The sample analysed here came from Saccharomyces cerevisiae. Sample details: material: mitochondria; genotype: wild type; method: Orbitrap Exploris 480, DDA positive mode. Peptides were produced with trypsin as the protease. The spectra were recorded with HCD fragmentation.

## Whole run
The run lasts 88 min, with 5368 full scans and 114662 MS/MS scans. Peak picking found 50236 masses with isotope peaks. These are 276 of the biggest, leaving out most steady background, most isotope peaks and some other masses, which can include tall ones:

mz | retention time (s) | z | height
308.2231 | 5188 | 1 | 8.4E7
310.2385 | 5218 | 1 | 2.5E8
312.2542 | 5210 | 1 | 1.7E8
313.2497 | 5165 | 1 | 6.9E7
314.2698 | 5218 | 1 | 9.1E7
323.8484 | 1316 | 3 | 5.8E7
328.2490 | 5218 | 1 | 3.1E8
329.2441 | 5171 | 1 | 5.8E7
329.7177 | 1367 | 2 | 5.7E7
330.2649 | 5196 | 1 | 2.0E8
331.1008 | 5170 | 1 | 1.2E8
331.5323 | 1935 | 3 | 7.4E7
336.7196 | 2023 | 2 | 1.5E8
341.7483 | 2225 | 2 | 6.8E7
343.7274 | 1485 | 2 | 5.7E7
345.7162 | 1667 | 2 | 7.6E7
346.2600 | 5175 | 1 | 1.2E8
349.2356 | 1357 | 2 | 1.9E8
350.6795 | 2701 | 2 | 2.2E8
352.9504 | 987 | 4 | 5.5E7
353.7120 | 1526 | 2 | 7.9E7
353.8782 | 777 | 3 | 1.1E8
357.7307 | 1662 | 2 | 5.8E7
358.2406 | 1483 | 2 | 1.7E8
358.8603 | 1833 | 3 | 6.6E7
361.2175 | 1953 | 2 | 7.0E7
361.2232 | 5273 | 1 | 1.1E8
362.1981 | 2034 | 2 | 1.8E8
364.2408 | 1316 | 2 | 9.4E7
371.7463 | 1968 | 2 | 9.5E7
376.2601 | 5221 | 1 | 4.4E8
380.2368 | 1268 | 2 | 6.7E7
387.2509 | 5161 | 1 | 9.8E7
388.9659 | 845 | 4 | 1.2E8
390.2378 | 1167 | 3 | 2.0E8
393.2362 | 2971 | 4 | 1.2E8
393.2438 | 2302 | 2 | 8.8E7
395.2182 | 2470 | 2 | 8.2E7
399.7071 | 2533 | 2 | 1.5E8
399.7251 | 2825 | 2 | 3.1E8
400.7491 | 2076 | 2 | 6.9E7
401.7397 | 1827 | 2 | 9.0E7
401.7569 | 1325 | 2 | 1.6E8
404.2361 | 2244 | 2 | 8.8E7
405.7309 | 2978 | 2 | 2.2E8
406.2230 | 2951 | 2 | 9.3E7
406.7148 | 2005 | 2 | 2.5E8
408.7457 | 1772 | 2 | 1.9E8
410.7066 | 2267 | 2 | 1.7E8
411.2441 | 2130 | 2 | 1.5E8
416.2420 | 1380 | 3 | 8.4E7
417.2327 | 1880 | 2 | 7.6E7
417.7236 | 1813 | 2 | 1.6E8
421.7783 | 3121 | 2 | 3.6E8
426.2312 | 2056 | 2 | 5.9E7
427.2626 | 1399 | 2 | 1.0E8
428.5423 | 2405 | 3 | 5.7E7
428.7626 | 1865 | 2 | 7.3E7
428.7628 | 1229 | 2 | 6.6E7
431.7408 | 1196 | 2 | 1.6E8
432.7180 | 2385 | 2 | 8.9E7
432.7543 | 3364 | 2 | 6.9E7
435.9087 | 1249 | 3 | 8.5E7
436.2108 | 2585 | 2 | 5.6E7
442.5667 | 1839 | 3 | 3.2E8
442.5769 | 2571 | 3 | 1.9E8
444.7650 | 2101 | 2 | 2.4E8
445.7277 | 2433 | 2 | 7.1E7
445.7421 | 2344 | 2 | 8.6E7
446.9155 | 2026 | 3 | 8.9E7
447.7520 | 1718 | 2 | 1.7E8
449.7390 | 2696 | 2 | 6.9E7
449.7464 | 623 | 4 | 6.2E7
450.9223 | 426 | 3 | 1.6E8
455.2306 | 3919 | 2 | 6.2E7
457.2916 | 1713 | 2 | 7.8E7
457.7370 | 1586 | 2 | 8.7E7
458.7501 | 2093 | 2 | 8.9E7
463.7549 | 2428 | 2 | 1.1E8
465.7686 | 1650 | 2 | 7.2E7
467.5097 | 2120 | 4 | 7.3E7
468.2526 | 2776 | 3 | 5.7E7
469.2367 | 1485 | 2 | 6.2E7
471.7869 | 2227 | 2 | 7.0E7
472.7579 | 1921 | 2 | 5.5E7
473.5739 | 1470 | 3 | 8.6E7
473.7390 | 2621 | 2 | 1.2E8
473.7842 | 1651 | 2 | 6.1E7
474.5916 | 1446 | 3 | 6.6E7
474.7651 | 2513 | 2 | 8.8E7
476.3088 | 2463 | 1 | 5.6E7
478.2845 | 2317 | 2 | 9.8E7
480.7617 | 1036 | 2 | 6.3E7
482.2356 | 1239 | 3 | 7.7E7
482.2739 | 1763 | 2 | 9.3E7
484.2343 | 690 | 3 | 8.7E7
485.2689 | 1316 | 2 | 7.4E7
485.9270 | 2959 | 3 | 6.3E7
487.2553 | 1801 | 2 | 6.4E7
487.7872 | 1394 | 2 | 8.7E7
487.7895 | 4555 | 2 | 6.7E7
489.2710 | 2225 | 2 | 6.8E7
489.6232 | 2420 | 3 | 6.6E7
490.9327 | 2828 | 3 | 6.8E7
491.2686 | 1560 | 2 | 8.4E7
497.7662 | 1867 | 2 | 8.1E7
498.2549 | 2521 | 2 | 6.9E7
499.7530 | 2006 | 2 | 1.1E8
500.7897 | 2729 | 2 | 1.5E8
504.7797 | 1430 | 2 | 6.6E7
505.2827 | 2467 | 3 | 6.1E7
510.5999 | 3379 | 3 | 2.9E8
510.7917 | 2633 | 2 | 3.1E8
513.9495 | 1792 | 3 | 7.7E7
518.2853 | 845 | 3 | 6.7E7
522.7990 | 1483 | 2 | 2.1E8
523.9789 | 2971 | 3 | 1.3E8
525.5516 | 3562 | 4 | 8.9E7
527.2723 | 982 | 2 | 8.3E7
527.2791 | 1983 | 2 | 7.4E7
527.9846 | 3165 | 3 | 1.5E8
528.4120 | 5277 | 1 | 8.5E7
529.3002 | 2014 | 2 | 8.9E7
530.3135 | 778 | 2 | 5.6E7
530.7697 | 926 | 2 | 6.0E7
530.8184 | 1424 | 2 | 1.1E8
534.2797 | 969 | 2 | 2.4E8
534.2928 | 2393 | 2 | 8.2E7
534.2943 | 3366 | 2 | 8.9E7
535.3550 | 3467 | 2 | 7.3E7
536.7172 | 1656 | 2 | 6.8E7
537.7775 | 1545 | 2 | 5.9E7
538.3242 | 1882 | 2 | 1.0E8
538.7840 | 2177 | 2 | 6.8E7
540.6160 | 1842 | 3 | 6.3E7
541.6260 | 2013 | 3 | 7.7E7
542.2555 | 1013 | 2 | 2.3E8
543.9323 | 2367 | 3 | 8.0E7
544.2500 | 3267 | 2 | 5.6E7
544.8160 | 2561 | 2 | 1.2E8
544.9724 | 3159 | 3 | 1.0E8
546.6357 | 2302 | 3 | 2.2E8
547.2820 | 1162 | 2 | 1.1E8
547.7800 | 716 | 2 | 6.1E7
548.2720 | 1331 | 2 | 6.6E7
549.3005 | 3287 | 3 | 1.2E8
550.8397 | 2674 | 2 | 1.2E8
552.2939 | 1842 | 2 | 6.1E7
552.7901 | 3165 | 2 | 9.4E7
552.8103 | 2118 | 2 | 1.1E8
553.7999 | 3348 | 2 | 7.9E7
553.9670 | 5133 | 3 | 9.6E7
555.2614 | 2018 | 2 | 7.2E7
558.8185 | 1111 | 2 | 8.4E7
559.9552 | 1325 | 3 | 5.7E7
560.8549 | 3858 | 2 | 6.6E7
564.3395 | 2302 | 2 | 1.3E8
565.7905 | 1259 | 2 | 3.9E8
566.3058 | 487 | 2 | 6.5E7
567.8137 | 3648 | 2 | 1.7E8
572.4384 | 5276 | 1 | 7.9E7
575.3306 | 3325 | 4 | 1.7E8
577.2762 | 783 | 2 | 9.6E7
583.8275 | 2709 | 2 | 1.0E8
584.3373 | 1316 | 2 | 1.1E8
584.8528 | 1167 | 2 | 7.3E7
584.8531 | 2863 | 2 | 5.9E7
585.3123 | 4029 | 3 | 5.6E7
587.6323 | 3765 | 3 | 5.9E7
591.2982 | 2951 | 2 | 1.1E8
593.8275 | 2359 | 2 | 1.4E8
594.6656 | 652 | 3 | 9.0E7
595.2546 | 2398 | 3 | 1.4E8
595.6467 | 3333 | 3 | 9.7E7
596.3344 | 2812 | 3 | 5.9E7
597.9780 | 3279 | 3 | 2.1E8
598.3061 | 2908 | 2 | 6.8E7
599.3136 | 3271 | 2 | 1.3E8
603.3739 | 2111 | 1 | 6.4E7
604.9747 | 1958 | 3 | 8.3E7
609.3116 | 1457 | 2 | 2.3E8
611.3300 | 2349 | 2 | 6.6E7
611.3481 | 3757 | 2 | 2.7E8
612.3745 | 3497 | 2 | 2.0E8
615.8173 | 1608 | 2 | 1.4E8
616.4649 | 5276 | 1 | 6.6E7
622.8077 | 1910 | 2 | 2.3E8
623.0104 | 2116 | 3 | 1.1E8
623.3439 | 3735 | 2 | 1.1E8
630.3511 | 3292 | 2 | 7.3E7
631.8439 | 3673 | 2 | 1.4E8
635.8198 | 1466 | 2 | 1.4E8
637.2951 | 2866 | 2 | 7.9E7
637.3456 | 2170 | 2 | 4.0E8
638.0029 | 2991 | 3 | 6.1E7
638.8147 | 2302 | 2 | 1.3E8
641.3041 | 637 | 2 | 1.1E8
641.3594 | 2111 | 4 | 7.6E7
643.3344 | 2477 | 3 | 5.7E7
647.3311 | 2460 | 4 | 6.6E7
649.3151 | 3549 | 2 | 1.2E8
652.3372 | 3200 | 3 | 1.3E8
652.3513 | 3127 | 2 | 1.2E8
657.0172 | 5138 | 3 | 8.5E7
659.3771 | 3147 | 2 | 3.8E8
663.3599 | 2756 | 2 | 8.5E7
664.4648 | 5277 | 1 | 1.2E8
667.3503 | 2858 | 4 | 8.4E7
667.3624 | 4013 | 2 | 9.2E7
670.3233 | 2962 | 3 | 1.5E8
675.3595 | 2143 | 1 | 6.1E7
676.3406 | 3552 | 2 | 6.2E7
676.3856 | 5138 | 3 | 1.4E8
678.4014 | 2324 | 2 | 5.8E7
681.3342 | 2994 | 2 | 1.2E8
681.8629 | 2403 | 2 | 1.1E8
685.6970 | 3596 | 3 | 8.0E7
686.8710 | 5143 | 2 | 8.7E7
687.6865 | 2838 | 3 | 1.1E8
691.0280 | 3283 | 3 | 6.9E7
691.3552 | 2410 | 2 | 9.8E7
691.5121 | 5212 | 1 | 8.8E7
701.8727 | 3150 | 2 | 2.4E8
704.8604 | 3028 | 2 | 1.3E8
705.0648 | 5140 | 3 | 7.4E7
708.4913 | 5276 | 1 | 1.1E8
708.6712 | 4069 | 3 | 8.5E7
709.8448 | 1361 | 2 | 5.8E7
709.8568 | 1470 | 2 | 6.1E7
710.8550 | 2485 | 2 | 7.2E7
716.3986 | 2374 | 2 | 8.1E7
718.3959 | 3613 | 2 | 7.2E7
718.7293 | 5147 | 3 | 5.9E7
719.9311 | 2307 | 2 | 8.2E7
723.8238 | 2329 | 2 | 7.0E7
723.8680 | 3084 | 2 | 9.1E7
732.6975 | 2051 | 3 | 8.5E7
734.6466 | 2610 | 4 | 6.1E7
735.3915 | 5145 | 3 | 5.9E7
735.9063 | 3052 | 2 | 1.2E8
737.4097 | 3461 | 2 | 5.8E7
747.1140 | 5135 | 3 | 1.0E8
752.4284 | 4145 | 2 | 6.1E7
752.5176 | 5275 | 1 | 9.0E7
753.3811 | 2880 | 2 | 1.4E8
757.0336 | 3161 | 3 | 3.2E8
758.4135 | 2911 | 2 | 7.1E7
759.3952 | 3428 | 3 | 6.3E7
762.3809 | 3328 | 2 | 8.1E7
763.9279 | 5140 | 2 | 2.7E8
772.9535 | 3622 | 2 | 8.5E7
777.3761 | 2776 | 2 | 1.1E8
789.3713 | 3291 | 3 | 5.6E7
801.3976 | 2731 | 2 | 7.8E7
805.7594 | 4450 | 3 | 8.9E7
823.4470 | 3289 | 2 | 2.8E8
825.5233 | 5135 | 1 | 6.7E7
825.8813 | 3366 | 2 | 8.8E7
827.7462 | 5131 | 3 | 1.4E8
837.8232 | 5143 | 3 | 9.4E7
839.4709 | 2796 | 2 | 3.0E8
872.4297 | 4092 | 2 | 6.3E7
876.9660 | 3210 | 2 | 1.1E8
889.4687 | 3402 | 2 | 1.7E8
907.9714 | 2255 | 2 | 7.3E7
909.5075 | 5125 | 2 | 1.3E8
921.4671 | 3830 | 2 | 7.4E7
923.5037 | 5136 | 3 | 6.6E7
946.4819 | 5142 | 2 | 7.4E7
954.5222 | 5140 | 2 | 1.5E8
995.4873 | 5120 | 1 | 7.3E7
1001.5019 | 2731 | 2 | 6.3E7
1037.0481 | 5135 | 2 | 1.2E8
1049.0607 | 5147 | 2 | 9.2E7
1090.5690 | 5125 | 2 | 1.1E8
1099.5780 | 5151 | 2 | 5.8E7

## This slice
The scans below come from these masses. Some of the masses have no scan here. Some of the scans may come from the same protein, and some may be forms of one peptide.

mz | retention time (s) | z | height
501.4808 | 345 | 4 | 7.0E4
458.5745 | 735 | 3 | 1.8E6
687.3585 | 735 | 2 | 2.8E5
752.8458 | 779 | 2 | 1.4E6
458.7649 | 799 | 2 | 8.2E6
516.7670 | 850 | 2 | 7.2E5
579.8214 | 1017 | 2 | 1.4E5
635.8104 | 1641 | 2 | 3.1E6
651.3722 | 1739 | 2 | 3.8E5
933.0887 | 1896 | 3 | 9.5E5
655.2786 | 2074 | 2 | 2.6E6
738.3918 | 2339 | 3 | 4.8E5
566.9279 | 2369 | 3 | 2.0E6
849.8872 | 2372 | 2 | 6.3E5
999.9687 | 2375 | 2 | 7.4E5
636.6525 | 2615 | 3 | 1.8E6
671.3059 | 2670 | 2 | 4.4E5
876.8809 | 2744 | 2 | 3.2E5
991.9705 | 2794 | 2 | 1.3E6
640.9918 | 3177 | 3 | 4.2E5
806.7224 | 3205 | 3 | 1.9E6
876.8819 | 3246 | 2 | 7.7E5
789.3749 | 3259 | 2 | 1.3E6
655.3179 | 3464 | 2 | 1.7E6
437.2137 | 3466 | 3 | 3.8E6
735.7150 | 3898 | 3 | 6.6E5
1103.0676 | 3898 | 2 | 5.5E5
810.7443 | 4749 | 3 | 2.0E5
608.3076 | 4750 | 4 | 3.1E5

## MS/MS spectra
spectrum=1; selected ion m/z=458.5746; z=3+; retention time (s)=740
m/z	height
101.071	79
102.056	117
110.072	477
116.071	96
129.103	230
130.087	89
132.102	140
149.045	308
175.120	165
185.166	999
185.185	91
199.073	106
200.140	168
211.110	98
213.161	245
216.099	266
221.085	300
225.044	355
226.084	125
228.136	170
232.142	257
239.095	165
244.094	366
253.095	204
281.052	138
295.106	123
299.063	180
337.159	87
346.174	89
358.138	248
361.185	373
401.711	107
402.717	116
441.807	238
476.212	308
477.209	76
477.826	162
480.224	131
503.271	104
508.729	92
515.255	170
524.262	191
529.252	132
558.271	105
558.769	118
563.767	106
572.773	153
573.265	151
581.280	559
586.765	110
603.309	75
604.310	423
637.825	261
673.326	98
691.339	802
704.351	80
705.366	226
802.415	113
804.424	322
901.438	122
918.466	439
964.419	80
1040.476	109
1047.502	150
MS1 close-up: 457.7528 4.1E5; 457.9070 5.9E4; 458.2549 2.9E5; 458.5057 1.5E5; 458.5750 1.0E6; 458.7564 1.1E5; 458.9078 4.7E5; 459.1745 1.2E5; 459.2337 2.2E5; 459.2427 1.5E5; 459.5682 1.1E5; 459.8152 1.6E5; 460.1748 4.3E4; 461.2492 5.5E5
Best hit: VLNENLSKDEGR (very high)
From: Protein TOM71 (TOM71, P38825)
Fragment matches:
102.056	Imm-E
175.120	y1
185.166	a2
200.140	int LN-CO
213.161	b2
216.099	int NE-CO
226.084	int NE-H2O
228.136	int LN
232.142	y2
244.094	int NE
346.174	y6^2
358.138	int NEN
361.185	y3
402.717	y7^2
476.212	y4
515.255	y9-H2O^2
524.262	y9^2
572.773	y10-NH3^2
581.280	y10^2
604.310	y5
637.825	y11^2
673.326	y6-H2O
691.339	y6
804.424	y7
901.438	y8-NH3
918.466	y8
1047.502	y9

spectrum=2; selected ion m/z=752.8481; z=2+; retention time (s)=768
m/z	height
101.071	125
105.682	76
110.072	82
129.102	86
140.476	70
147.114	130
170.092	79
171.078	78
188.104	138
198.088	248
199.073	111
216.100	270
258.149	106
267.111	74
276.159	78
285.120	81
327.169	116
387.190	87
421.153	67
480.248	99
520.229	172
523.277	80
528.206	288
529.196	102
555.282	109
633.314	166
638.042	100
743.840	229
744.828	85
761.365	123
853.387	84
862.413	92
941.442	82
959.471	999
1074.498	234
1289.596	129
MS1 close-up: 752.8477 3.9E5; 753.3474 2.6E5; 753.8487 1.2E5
Best hit: QSSQDPTQLDEEK (very high)
From: Protein TOM71 (TOM71, P38825)
Fragment matches:
101.071	a1
129.102	y1-H2O
147.114	y1
188.104	a2
198.088	b2-H2O
199.073	b2-NH3
216.100	b2
258.149	y2-H2O
276.159	y2
285.120	b3-H2O
327.169	int PTQ
387.190	y3-H2O
480.248	y8^2
520.229	y4
528.206	b5-H2O
529.196	b5-NH3
555.282	int PTQLD
633.314	y5
743.840	prec-H2O^2
761.365	y6
862.413	y7
959.471	y8
1074.498	y9
1289.596	y11

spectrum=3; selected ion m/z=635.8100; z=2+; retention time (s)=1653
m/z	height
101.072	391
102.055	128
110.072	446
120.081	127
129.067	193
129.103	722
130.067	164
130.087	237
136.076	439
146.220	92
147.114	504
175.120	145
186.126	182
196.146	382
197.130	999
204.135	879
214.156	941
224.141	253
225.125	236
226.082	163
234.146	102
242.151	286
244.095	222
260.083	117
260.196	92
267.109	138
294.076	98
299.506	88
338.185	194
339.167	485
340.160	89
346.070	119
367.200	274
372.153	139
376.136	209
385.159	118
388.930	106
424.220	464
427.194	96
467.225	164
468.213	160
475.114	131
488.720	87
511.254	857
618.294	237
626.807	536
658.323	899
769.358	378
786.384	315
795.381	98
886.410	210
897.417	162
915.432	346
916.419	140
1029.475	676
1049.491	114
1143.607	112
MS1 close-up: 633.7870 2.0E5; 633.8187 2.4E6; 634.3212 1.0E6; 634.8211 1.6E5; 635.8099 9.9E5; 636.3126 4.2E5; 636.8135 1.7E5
Best hit: QLNEQFSGYGK (very high)
From: Presequence protease, mitochondrial (CYM1, P32898)
Fragment matches:
101.072	a1
102.055	Imm-E
120.081	Imm-F
129.103	y1-H2O
130.087	y1-NH3
136.076	Imm-Y
147.114	y1
186.126	y2-H2O
204.135	y2
214.156	a2
224.141	b2-H2O
225.125	b2-NH3
226.082	int NE-H2O
242.151	b2
244.095	int NE
338.185	b3-H2O
339.167	b3-NH3
367.200	y3
372.153	int NEQ
424.220	y4
467.225	b4-H2O
468.213	b4-NH3
511.254	y5
626.807	prec-H2O^2
658.323	y6
769.358	y7-NH3
786.384	y7
886.410	b8-H2O
897.417	y8-H2O
915.432	y8
1029.475	y9

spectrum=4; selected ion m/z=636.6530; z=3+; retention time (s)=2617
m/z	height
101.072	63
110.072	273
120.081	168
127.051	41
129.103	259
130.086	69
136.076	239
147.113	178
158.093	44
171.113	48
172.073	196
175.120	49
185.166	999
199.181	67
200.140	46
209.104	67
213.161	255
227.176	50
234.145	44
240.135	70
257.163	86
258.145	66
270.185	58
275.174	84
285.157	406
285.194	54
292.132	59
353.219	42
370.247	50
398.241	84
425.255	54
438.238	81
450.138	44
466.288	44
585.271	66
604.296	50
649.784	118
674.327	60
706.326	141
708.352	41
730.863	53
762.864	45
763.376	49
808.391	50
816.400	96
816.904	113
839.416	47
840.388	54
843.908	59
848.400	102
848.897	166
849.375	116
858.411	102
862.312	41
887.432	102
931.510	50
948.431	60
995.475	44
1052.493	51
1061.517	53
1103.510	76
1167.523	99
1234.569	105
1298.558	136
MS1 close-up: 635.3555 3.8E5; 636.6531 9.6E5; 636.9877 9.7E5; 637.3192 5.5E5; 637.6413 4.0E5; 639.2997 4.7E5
Best hit: VLGNLLMDGHSSVM(+15.99)YQK (very high)
From: Presequence protease, mitochondrial (CYM1, P32898)
Fragment matches:
101.072	Imm-Q
110.072	Imm-H
129.103	y1-H2O
130.086	y1-NH3
136.076	Imm-Y
147.113	y1
171.113	int LG
172.073	int GN
185.166	a2
199.181	int LL-CO
213.161	b2
227.176	int LL
257.163	y2-H2O
258.145	y2-NH3
270.185	b3
275.174	y2
285.157	int LGN
292.132	int YQ
398.241	int LGNL
438.238	y3
585.271	y4
604.296	b12-NH3^2
649.784	y11^2
674.327	y12-CH4SO^2
706.326	y12^2
762.864	y13^2
808.391	b15-H2O^2
816.400	y15-CH4SO^2
816.904	y15-CH4SO^2 M+1
840.388	y7-H2O
848.400	y15^2
848.897	y15^2 M+1
858.411	y7
995.475	y8
1052.493	y9
1167.523	y10
1234.569	y11-CH4SO
1298.558	y11

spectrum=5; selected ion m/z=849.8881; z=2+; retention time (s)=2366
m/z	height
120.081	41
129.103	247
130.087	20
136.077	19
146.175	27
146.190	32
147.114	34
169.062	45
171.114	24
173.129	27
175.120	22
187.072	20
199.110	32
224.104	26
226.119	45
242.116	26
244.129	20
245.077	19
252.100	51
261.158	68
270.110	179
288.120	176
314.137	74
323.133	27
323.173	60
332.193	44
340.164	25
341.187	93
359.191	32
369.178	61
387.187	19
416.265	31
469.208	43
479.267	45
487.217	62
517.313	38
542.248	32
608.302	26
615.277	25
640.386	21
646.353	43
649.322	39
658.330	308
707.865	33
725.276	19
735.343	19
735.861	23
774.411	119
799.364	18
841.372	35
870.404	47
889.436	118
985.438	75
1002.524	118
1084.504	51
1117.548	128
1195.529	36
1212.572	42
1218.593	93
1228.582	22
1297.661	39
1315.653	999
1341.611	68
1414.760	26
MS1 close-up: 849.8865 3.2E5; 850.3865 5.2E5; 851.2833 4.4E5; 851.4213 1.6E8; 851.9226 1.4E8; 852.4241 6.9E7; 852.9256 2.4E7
Best hit: DNKEQVDFDEFANK (very high)
From: Medium-chain fatty acid ethyl ester synthase/esterase 2 (EHT1, P38295)
Fragment matches:
120.081	Imm-F
129.103	y1-H2O
130.087	y1-NH3
147.114	y1
244.129	y2-NH3
261.158	y2
332.193	y3
340.164	b3-H2O
469.208	b4-H2O
479.267	y4
487.217	b4
608.302	y5
615.277	b5
735.343	y12^2
841.372	prec-NH3^2
870.404	y7
985.438	y8
1084.504	y9
1195.529	y10-NH3
1212.572	y10
1341.611	y11

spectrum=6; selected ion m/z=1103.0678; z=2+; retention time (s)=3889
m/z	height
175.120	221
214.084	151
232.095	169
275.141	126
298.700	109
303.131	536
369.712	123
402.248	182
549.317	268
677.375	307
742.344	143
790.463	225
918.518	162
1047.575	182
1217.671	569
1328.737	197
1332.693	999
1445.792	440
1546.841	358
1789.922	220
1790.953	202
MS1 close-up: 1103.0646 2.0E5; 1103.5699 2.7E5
Best hit: SSGAINETLN(+0.98)GIEQLQFINR (very high)
From: Presequence protease, mitochondrial (CYM1, P32898)
Fragment matches:
175.120	y1
214.084	b3-H2O
232.095	b3
303.131	b4
402.248	y3
549.317	y4
677.375	y5
742.344	b8-H2O
790.463	y6
918.518	y7
1047.575	y8
1217.671	y10
1332.693	y11
1445.792	y12
1546.841	y13
1789.922	y15

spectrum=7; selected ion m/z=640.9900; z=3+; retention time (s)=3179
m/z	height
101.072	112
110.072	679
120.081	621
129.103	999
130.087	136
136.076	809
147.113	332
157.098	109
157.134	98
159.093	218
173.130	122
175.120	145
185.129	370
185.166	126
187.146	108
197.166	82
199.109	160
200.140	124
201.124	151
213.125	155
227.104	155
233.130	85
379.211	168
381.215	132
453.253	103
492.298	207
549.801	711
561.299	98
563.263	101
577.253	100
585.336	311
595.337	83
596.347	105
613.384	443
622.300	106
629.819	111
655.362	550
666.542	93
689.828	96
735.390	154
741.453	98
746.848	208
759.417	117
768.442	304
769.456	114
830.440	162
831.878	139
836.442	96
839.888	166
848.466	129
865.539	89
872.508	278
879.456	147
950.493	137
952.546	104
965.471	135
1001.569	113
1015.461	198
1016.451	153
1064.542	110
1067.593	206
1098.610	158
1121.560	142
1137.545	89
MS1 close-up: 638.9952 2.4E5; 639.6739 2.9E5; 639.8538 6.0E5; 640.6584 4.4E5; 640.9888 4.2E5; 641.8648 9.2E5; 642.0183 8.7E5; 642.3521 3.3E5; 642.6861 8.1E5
Best hit: KLWNENDDHLYIFGR at M+1 (very high)
From: Mitochondrial import inner membrane translocase subunit TIM18 (TIM18, Q08749)
Fragment matches:
110.072	Imm-H
120.081	Imm-F
136.076	Imm-Y
159.093	Imm-W
175.120	y1
379.211	y3
453.253	y7^2
492.298	y4
655.362	y5
689.828	y11^2
746.848	y12^2
768.442	y6
839.888	y13^2
1015.461	b8

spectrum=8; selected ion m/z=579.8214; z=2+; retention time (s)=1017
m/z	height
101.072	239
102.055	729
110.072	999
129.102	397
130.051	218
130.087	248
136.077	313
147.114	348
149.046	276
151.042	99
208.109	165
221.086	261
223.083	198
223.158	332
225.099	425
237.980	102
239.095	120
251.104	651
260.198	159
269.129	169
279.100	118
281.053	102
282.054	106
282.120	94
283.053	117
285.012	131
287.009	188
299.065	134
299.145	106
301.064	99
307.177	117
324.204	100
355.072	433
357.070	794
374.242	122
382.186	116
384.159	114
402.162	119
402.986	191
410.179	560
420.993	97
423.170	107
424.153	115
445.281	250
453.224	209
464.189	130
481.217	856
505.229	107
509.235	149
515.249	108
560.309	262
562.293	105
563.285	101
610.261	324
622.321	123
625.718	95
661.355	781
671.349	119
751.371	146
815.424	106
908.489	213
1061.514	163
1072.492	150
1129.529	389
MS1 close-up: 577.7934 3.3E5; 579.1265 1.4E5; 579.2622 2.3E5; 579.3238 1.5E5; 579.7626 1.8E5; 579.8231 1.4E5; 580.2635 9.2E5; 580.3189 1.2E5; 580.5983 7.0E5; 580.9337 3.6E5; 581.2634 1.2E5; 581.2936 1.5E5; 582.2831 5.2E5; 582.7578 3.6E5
Best hit: no reliable match

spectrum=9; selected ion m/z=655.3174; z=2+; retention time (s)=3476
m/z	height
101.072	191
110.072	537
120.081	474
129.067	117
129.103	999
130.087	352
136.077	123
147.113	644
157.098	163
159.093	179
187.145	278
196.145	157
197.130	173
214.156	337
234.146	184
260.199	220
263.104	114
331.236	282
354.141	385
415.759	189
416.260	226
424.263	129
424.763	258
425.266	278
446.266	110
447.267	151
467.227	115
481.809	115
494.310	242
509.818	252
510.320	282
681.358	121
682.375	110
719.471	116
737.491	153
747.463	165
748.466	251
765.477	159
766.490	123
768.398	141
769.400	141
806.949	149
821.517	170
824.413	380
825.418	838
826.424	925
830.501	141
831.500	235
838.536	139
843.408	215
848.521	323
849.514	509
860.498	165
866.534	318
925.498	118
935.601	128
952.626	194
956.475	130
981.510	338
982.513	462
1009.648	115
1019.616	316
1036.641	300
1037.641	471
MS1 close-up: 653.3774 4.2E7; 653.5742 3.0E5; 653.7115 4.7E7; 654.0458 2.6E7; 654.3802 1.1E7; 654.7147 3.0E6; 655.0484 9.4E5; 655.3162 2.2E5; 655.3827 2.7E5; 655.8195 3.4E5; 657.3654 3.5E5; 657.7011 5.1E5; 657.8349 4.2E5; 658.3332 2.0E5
Best hit: TDHIFEFWSK (high)
From: Presequence protease, mitochondrial (CYM1, P32898)
Fragment matches:
110.072	Imm-H
120.081	Imm-F
129.103	y1-H2O
130.087	y1-NH3
147.113	y1
159.093	Imm-W
234.146	y2
354.141	b3
467.227	b4
843.408	y6

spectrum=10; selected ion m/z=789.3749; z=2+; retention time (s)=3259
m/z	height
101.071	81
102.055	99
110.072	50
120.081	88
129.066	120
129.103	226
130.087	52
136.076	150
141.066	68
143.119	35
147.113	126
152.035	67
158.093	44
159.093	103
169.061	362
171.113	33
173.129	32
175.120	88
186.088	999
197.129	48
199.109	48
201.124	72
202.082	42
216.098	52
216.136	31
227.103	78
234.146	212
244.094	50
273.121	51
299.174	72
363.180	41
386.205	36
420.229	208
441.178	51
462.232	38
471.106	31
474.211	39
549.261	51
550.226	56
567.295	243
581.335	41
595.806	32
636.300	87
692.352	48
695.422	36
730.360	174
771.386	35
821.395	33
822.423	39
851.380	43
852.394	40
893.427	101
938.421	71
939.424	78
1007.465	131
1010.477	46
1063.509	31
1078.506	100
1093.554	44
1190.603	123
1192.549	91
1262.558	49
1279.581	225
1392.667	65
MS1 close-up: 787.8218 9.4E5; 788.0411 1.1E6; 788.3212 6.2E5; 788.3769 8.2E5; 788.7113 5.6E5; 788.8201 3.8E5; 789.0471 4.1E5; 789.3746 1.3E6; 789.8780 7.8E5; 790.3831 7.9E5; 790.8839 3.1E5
Best hit: GQISNANYYFWSK (very high)
From: Presequence protease, mitochondrial (CYM1, P32898)
Fragment matches:
101.071	Imm-Q
120.081	Imm-F
129.103	y1-H2O
130.087	y1-NH3
136.076	Imm-Y
147.113	y1
158.093	a2
159.093	Imm-W
169.061	b2-NH3
173.129	int IS-CO
186.088	b2
201.124	int IS
202.082	int SN
216.136	y2-H2O
234.146	y2
273.121	int SNA
299.174	b3
386.205	b4
420.229	y3
441.178	int NYY
567.295	y4
730.360	y5
893.427	y6
1007.465	y7
1078.506	y8
1192.549	y9
1262.558	y10-NH3
1279.581	y10
1392.667	y11

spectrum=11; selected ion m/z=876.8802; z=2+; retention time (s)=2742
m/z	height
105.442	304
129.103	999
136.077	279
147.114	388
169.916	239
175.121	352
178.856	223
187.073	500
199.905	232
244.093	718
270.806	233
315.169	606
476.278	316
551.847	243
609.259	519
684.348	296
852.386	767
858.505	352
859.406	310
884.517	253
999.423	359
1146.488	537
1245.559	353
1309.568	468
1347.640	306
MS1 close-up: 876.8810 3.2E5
Best hit: GEGVTYFM(+15.99)SGVTDDMK (very high)
From: Presequence protease, mitochondrial (CYM1, P32898)
Fragment matches:
129.103	y1-H2O
136.077	Imm-Y
147.114	y1
187.073	b2
244.093	b3
609.259	y5
852.386	y8
999.423	y9
1146.488	y10
1245.559	b12
1309.568	y11

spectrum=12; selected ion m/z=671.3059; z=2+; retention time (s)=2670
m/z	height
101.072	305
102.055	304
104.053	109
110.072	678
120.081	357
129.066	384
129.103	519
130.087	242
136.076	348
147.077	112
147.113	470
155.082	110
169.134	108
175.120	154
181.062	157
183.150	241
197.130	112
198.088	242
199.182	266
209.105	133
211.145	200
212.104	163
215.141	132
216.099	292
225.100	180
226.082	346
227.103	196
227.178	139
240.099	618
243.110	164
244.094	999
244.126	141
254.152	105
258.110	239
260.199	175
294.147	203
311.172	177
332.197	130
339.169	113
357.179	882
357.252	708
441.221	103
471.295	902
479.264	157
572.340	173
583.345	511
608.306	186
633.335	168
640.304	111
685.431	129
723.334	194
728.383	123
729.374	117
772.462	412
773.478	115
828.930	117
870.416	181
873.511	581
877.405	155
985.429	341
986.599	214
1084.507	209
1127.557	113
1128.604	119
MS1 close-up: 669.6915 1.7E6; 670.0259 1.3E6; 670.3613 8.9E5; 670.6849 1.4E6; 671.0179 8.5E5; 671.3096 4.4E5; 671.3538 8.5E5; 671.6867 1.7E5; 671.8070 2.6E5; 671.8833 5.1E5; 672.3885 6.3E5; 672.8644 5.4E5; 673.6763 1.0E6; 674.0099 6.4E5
Relative to scan 5, the neutral mass is about 357.16 Da lighter. Shared peaks include scan 5's y1, y3, y4, y5, y7, y8 and y9. Moved by the same mass: that scan's b5 to 258.110 (b2 here).
Best hit: EQVDFDEFANK (very high)
From: Medium-chain fatty acid ethyl ester synthase/esterase 2 (EHT1, P38295)
Fragment matches:
101.072	Imm-Q
102.055	a1
120.081	Imm-F
129.103	y1-H2O
130.087	y1-NH3
147.113	y1
240.099	b2-H2O
244.126	y2-NH3
258.110	b2
332.197	y3
339.169	b3-H2O
357.179	b3
479.264	y4
608.306	y5
723.334	y6
870.416	y7
985.429	y8
1084.507	y9

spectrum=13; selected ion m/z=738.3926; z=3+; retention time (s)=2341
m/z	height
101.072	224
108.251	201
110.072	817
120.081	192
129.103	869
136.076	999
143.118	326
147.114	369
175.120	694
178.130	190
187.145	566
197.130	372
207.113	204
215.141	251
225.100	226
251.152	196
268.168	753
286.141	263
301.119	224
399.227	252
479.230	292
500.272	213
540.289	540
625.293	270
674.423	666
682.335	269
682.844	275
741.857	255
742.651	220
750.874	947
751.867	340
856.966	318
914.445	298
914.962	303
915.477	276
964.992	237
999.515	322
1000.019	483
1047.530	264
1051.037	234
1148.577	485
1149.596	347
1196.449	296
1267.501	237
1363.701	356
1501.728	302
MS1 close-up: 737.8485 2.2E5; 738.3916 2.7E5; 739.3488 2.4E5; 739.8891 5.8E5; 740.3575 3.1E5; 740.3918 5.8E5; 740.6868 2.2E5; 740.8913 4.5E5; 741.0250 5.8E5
Best hit: LTAVDLVHSQTGAEHLHIDR at M+1 (high)
From: Presequence protease, mitochondrial (CYM1, P32898)
Fragment matches:
101.072	Imm-Q
110.072	Imm-H
175.120	y1
187.145	a2
197.130	b2-H2O
215.141	b2
225.100	int HS
251.152	int HL
268.168	b3-H2O
286.141	int AVD
399.227	int AVDL
500.272	b5
540.289	y4
682.335	y12^2
741.857	y13-H2O^2
750.874	y13^2
914.445	y16^2
999.515	y18^2
1000.019	y18^2 M+1
1047.530	y9
1148.577	y10

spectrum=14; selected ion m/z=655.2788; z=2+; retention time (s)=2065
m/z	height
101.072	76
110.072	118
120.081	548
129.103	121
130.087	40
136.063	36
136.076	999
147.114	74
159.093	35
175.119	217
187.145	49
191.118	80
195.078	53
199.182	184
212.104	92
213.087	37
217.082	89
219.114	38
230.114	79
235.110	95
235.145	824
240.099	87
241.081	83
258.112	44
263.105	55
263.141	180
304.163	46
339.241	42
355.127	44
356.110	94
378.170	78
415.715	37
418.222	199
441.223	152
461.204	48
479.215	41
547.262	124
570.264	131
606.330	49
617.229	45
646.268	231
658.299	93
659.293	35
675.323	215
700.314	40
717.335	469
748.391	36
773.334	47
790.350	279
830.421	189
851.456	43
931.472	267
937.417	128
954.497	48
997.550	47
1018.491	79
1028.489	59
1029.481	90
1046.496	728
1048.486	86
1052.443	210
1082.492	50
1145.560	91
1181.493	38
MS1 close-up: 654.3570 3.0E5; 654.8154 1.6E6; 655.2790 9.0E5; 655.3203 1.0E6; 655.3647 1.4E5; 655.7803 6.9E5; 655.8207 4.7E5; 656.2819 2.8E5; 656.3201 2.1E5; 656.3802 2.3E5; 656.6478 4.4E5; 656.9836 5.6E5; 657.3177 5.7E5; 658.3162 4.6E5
Best hit: QEDFDQEGWR (very high)
From: Presequence protease, mitochondrial (CYM1, P32898)
Fragment matches:
101.072	a1
120.081	Imm-F
159.093	Imm-W
175.119	y1
230.114	a2
240.099	b2-H2O
241.081	b2-NH3
258.112	b2
355.127	b3-H2O
356.110	b3-NH3
418.222	y3
547.262	y4
617.229	b5-H2O
646.268	prec-H2O^2
658.299	y5-NH3
675.323	y5
790.350	y6
937.417	y7
1052.443	y8
1181.493	y9
Likely co-fragmented peptide: YVDTLFEHER (2+), giving b2 263.141, y2 304.163, b3 378.170, y3 441.223, b4 479.215, y4 570.264, y5 717.335, y6 830.421, y7 931.472, y8 1046.496, y9 1145.560

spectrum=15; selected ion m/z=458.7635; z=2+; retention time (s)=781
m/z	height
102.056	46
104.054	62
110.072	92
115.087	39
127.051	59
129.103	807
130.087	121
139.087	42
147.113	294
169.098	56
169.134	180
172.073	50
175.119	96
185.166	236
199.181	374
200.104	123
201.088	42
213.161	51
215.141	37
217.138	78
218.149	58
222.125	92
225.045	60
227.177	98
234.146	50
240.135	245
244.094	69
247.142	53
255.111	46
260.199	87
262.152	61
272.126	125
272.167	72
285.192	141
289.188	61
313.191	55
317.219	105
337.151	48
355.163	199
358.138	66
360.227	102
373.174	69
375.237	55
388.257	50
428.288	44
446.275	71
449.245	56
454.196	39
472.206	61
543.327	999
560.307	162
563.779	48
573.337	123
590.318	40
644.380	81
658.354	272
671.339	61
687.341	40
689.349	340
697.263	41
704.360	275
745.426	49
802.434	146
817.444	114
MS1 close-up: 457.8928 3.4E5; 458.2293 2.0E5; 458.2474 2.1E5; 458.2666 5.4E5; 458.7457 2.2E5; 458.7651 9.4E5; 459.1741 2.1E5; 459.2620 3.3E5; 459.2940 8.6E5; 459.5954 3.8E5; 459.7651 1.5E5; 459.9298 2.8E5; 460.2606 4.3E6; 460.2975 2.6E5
Relative to scan 1, this peptide measures about 457.19 Da lighter. Shared peaks include scan 1's b2. Moved by the same mass: scan 1's y6 to 234.146 (y2 here), y9 to 590.318 (y5 here).
Best hit: VLNENLSK (high)
From: Protein TOM71 (TOM71, P38825)
Fragment matches:
102.056	Imm-E
129.103	y1-H2O
130.087	y1-NH3
147.113	y1
185.166	a2
213.161	b2
234.146	y2
590.318	y5
704.360	y6
817.444	y7

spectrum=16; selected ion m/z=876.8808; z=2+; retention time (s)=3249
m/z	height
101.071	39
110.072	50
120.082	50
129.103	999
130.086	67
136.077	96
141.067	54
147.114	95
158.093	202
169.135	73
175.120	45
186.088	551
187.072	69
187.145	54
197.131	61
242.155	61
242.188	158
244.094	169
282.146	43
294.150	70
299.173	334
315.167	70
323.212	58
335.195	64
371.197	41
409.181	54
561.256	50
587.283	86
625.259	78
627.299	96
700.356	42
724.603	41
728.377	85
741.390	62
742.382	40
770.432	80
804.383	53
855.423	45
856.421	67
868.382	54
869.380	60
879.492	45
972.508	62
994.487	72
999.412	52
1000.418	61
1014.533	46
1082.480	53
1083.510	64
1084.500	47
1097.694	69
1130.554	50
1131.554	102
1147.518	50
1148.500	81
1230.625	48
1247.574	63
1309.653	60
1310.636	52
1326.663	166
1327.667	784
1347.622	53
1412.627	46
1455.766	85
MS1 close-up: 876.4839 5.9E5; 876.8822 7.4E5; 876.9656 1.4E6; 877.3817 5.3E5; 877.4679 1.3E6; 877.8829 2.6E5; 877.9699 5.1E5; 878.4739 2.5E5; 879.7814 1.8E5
The same precursor as scan 11, but 8 min later. A modification may sit on another residue here, which would move the fragments between the two sites. Recurring here: scan 11's b2, b3, y1 and y9.
Best hit: GEGVTYFMSGVTDDM(+15.99)K (high)
From: Presequence protease, mitochondrial (CYM1, P32898)
Fragment matches:
120.082	Imm-F
129.103	y1-H2O
130.086	y1-NH3
136.077	Imm-Y
147.114	y1
187.072	b2
244.094	b3
294.150	y2
409.181	y3
561.256	y5-CH4SO
625.259	y5
804.383	y8-CH4SO
868.382	y8
869.380	y8 M+1
999.412	y9
1000.418	y9 M+1

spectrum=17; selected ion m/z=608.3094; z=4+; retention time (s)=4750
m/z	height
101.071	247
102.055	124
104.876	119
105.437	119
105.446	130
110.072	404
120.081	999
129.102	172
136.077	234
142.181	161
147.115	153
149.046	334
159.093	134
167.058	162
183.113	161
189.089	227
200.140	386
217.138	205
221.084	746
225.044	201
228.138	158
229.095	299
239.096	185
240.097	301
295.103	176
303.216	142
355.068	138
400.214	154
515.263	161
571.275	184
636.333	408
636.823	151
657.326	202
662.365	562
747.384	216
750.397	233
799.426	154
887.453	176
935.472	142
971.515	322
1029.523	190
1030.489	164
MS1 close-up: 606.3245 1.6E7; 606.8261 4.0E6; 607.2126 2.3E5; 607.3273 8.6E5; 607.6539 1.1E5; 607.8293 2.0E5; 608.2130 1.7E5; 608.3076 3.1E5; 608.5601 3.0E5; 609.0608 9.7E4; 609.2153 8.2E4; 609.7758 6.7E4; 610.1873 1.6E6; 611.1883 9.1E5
Best hit: DTVNNIFQNLLETEHPFDRK (high)
From: Presequence protease, mitochondrial (CYM1, P32898)
Fragment matches:
101.071	Imm-Q
102.055	Imm-E
110.072	Imm-H
120.081	Imm-F
129.102	y1-H2O
147.115	y1
189.089	a2
200.140	int NI-CO
228.138	int NI
229.095	int NN
303.216	y2
400.214	y6^2
515.263	y8^2
571.275	y9-NH3^2
636.333	y10^2
657.326	b6
662.365	y5
799.426	y6
887.453	y14^2
935.472	y15-NH3^2
1029.523	y8

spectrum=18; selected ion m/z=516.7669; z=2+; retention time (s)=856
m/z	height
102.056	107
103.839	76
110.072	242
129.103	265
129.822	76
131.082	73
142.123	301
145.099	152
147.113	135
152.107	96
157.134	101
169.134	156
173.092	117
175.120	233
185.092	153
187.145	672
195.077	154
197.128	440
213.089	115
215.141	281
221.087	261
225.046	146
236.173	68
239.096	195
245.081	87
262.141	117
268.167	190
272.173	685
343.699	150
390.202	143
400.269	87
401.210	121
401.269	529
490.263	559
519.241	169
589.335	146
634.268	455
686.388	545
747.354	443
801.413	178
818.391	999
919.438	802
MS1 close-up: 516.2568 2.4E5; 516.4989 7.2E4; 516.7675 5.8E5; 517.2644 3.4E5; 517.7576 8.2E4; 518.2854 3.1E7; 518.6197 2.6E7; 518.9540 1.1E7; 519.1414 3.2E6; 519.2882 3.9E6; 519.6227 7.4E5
Best hit: ITALDEQDK (very high)
From: Presequence protease, mitochondrial (CYM1, P32898)
Fragment matches:
102.056	Imm-E
129.103	y1-H2O
145.099	int TA-CO
147.113	y1
173.092	int TA
187.145	a2
197.128	b2-H2O
215.141	b2
262.141	y2
268.167	b3-H2O
390.202	y3
519.241	y4
634.268	y5
747.354	y6
818.391	y7
919.438	y8
Likely co-fragmented peptide: ETDPVSVER (2+), giving y1 175.120, y4 490.263, y5 589.335, y6 686.388, y7 801.413

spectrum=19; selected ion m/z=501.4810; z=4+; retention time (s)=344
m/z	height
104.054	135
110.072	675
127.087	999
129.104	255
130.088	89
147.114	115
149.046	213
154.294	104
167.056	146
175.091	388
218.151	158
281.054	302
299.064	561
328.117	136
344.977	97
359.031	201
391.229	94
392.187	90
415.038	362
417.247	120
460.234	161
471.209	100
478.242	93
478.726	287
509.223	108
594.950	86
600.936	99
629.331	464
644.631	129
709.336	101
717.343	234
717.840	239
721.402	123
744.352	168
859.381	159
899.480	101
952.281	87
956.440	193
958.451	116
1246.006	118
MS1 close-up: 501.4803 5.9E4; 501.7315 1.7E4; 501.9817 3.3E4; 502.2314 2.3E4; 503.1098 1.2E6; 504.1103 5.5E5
Best hit: AMETHPDKHPDDPDAQAK (very high)
From: Protein CAJ1 (CAJ1, P39101)
Fragment matches:
104.054	Imm-M
110.072	Imm-H
129.104	y1-H2O
130.088	y1-NH3
147.114	y1
175.091	a2
218.151	y2
328.117	int PDD
417.247	y4
478.242	int HPDK
478.726	y9^2
600.936	y16^3
629.331	y6
644.631	y17^3
717.343	y13^2
717.840	y13^2 M+1
744.352	y7
859.381	y8
956.440	y9

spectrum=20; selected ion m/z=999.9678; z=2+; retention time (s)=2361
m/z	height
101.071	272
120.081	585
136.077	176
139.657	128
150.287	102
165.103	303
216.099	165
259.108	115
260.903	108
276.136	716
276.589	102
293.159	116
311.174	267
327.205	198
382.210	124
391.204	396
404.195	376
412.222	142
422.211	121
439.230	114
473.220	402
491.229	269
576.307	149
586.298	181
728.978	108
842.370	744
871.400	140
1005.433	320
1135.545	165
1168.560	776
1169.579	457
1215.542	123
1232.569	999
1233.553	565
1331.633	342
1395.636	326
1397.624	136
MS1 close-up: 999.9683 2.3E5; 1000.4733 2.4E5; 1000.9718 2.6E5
Best hit: FQQSIYPSLNNSGGDPM(+15.99)K (high)
From: Presequence protease, mitochondrial (CYM1, P32898)
Fragment matches:
101.071	Imm-Q
120.081	Imm-F
136.077	Imm-Y
216.099	int QS
259.108	b2-NH3
276.136	b2
327.205	y3-CH4SO
391.204	y3
404.195	b3
412.222	int PSLN
473.220	b4-H2O
491.229	b4
586.298	b5-H2O
871.400	y9-CH4SO
1168.560	y12-CH4SO
1215.542	y12-NH3
1232.569	y12
1331.633	y13-CH4SO
1395.636	y13

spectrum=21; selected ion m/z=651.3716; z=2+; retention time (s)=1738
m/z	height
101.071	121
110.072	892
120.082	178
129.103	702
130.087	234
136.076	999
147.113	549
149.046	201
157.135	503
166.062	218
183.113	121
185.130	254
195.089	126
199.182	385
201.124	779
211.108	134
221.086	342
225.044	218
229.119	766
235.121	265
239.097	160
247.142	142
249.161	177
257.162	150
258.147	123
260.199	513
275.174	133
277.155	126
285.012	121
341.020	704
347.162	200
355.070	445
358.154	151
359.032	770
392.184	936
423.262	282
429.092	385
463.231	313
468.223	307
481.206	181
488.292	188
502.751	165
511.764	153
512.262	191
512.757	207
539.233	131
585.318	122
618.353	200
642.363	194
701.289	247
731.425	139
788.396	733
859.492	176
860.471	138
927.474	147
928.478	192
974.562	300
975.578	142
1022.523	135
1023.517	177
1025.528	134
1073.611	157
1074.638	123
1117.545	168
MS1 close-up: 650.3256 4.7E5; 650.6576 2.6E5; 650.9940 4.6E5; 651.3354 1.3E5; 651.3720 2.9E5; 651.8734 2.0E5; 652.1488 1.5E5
Best hit: EVVDKLTELQK (very high)
From: Presequence protease, mitochondrial (CYM1, P32898)
Fragment matches:
101.071	Imm-Q
129.103	y1-H2O
130.087	y1-NH3
147.113	y1
201.124	a2
211.108	b2-H2O
229.119	b2
257.162	y2-H2O
258.147	y2-NH3
275.174	y2
277.155	b5-H2O^2
618.353	y5
642.363	prec-H2O^2
731.425	y6
974.562	y8
1073.611	y9

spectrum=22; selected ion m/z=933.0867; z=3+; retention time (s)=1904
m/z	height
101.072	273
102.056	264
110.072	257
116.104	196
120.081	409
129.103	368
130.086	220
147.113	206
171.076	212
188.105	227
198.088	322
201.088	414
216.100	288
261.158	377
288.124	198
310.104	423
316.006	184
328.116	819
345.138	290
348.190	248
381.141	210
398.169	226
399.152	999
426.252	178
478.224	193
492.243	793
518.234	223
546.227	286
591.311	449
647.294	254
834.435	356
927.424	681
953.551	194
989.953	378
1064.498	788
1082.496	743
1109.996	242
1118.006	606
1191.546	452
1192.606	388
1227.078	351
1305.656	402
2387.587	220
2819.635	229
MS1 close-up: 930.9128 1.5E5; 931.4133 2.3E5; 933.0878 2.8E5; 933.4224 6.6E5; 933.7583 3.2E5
Best hit: QSEAFAGQNEDEADLKDDGSVVSGSNK (very high)
From: Protein TOM71 (TOM71, P38825)
Fragment matches:
101.072	a1
102.056	Imm-E
120.081	Imm-F
129.103	y1-H2O
130.086	y1-NH3
147.113	y1
188.105	a2
198.088	b2-H2O
201.088	int EA
216.100	b2
261.158	y2
328.116	b3-NH3
345.138	b3
348.190	y3
398.169	b4-H2O
399.152	b4-NH3
492.243	y5
546.227	b5-NH3
591.311	y6
834.435	y9
927.424	prec-NH3^3
989.953	y19^2
1064.498	y11
1082.496	y21^2
1118.006	y22^2
1191.546	y23^2
1192.606	y12
1227.078	y24^2
1305.656	y13

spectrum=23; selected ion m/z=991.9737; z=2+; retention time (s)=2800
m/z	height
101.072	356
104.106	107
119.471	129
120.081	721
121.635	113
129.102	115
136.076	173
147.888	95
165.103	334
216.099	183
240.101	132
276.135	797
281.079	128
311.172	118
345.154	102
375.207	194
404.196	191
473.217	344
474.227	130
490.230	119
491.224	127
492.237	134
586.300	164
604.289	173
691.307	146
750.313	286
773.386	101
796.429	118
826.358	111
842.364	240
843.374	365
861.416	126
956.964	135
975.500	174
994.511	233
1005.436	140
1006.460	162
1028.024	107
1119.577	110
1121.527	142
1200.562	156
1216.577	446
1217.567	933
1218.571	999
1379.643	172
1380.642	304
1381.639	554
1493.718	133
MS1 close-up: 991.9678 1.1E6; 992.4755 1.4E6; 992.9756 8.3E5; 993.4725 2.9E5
Compared with scan 20, the neutral mass is about 15.99 Da lighter. The peaks in common include that scan's b2, b3 and b4. Moved by the same mass: that scan's y3 to 375.207, y12 to 1216.577.
Best hit: FQQSIYPSLNNSGGDPMK (high)
From: Presequence protease, mitochondrial (CYM1, P32898)
Fragment matches:
101.072	Imm-Q
120.081	Imm-F
129.102	y1-H2O
136.076	Imm-Y
276.135	b2
375.207	y3
404.196	b3
473.217	b4-H2O
490.230	y4
491.224	b4
586.300	b5-H2O
691.307	y7
1216.577	y12
1379.643	b12
1493.718	b14

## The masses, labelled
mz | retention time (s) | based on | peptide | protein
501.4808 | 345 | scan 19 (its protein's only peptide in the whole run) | AMETHPDKHPDDPDAQAK | CAJ1 (rests on one peptide)
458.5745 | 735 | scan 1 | VLNENLSKDEGR | TOM71
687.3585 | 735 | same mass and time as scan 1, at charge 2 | VLNENLSKDEGR | TOM71
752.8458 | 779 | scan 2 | QSSQDPTQLDEEK | TOM71
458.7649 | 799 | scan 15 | VLNENLSK | TOM71
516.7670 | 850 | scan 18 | ITALDEQDK | CYM1
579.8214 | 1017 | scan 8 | not assigned | -
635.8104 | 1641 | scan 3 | QLNEQFSGYGK | CYM1
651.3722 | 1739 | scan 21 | EVVDKLTELQK | CYM1
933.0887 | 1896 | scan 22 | QSEAFAGQNEDEADLKDDGSVVSGSNK | TOM71
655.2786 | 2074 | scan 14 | QEDFDQEGWR | CYM1
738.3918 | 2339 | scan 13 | LTAVDLVHSQTGAEHLHIDR at M+1 | CYM1
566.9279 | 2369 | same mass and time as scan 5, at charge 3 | DNKEQVDFDEFANK | EHT1
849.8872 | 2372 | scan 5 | DNKEQVDFDEFANK | EHT1
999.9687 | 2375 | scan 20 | FQQSIYPSLNNSGGDPM(+15.99)K | CYM1
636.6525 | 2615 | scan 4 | VLGNLLMDGHSSVM(+15.99)YQK | CYM1
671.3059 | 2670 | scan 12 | EQVDFDEFANK | EHT1
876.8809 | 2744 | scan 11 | GEGVTYFM(+15.99)SGVTDDMK | CYM1
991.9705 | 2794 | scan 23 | FQQSIYPSLNNSGGDPMK | CYM1
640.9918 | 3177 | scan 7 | KLWNENDDHLYIFGR at M+1 | TIM18
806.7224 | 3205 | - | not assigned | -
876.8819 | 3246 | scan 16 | GEGVTYFMSGVTDDM(+15.99)K | CYM1
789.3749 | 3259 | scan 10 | GQISNANYYFWSK | CYM1
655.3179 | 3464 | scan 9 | TDHIFEFWSK | CYM1
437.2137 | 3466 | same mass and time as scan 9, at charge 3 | TDHIFEFWSK | CYM1
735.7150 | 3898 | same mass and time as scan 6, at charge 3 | SSGAINETLN(+0.98)GIEQLQFINR | CYM1
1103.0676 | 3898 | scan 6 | SSGAINETLN(+0.98)GIEQLQFINR | CYM1
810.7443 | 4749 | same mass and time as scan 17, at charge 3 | DTVNNIFQNLLETEHPFDRK | CYM1
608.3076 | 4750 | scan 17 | DTVNNIFQNLLETEHPFDRK | CYM1

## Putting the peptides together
- Scans 1, 2, 15 and 22: 4 peptides of Protein TOM71 (TOM71, P38825). These scans cover residues 54-80, 247-258 and 533-545 of its 639 residues.
- Scans 3, 4, 6, 9, 10, 11, 13, 14, 16, 17, 18, 20, 21 and 23: 12 peptides of Presequence protease, mitochondrial (CYM1, P32898). These scans cover residues 42-61, 154-163, 188-218, 256-266, 323-339, 379-398, 501-509, 647-656, 703-722, 736-746 and 923-938 of its 989 residues.
- Scans 5 and 12: 2 peptides of Medium-chain fatty acid ethyl ester synthase/esterase 2 (EHT1, P38295). These scans cover residues 37-50 of its 451 residues.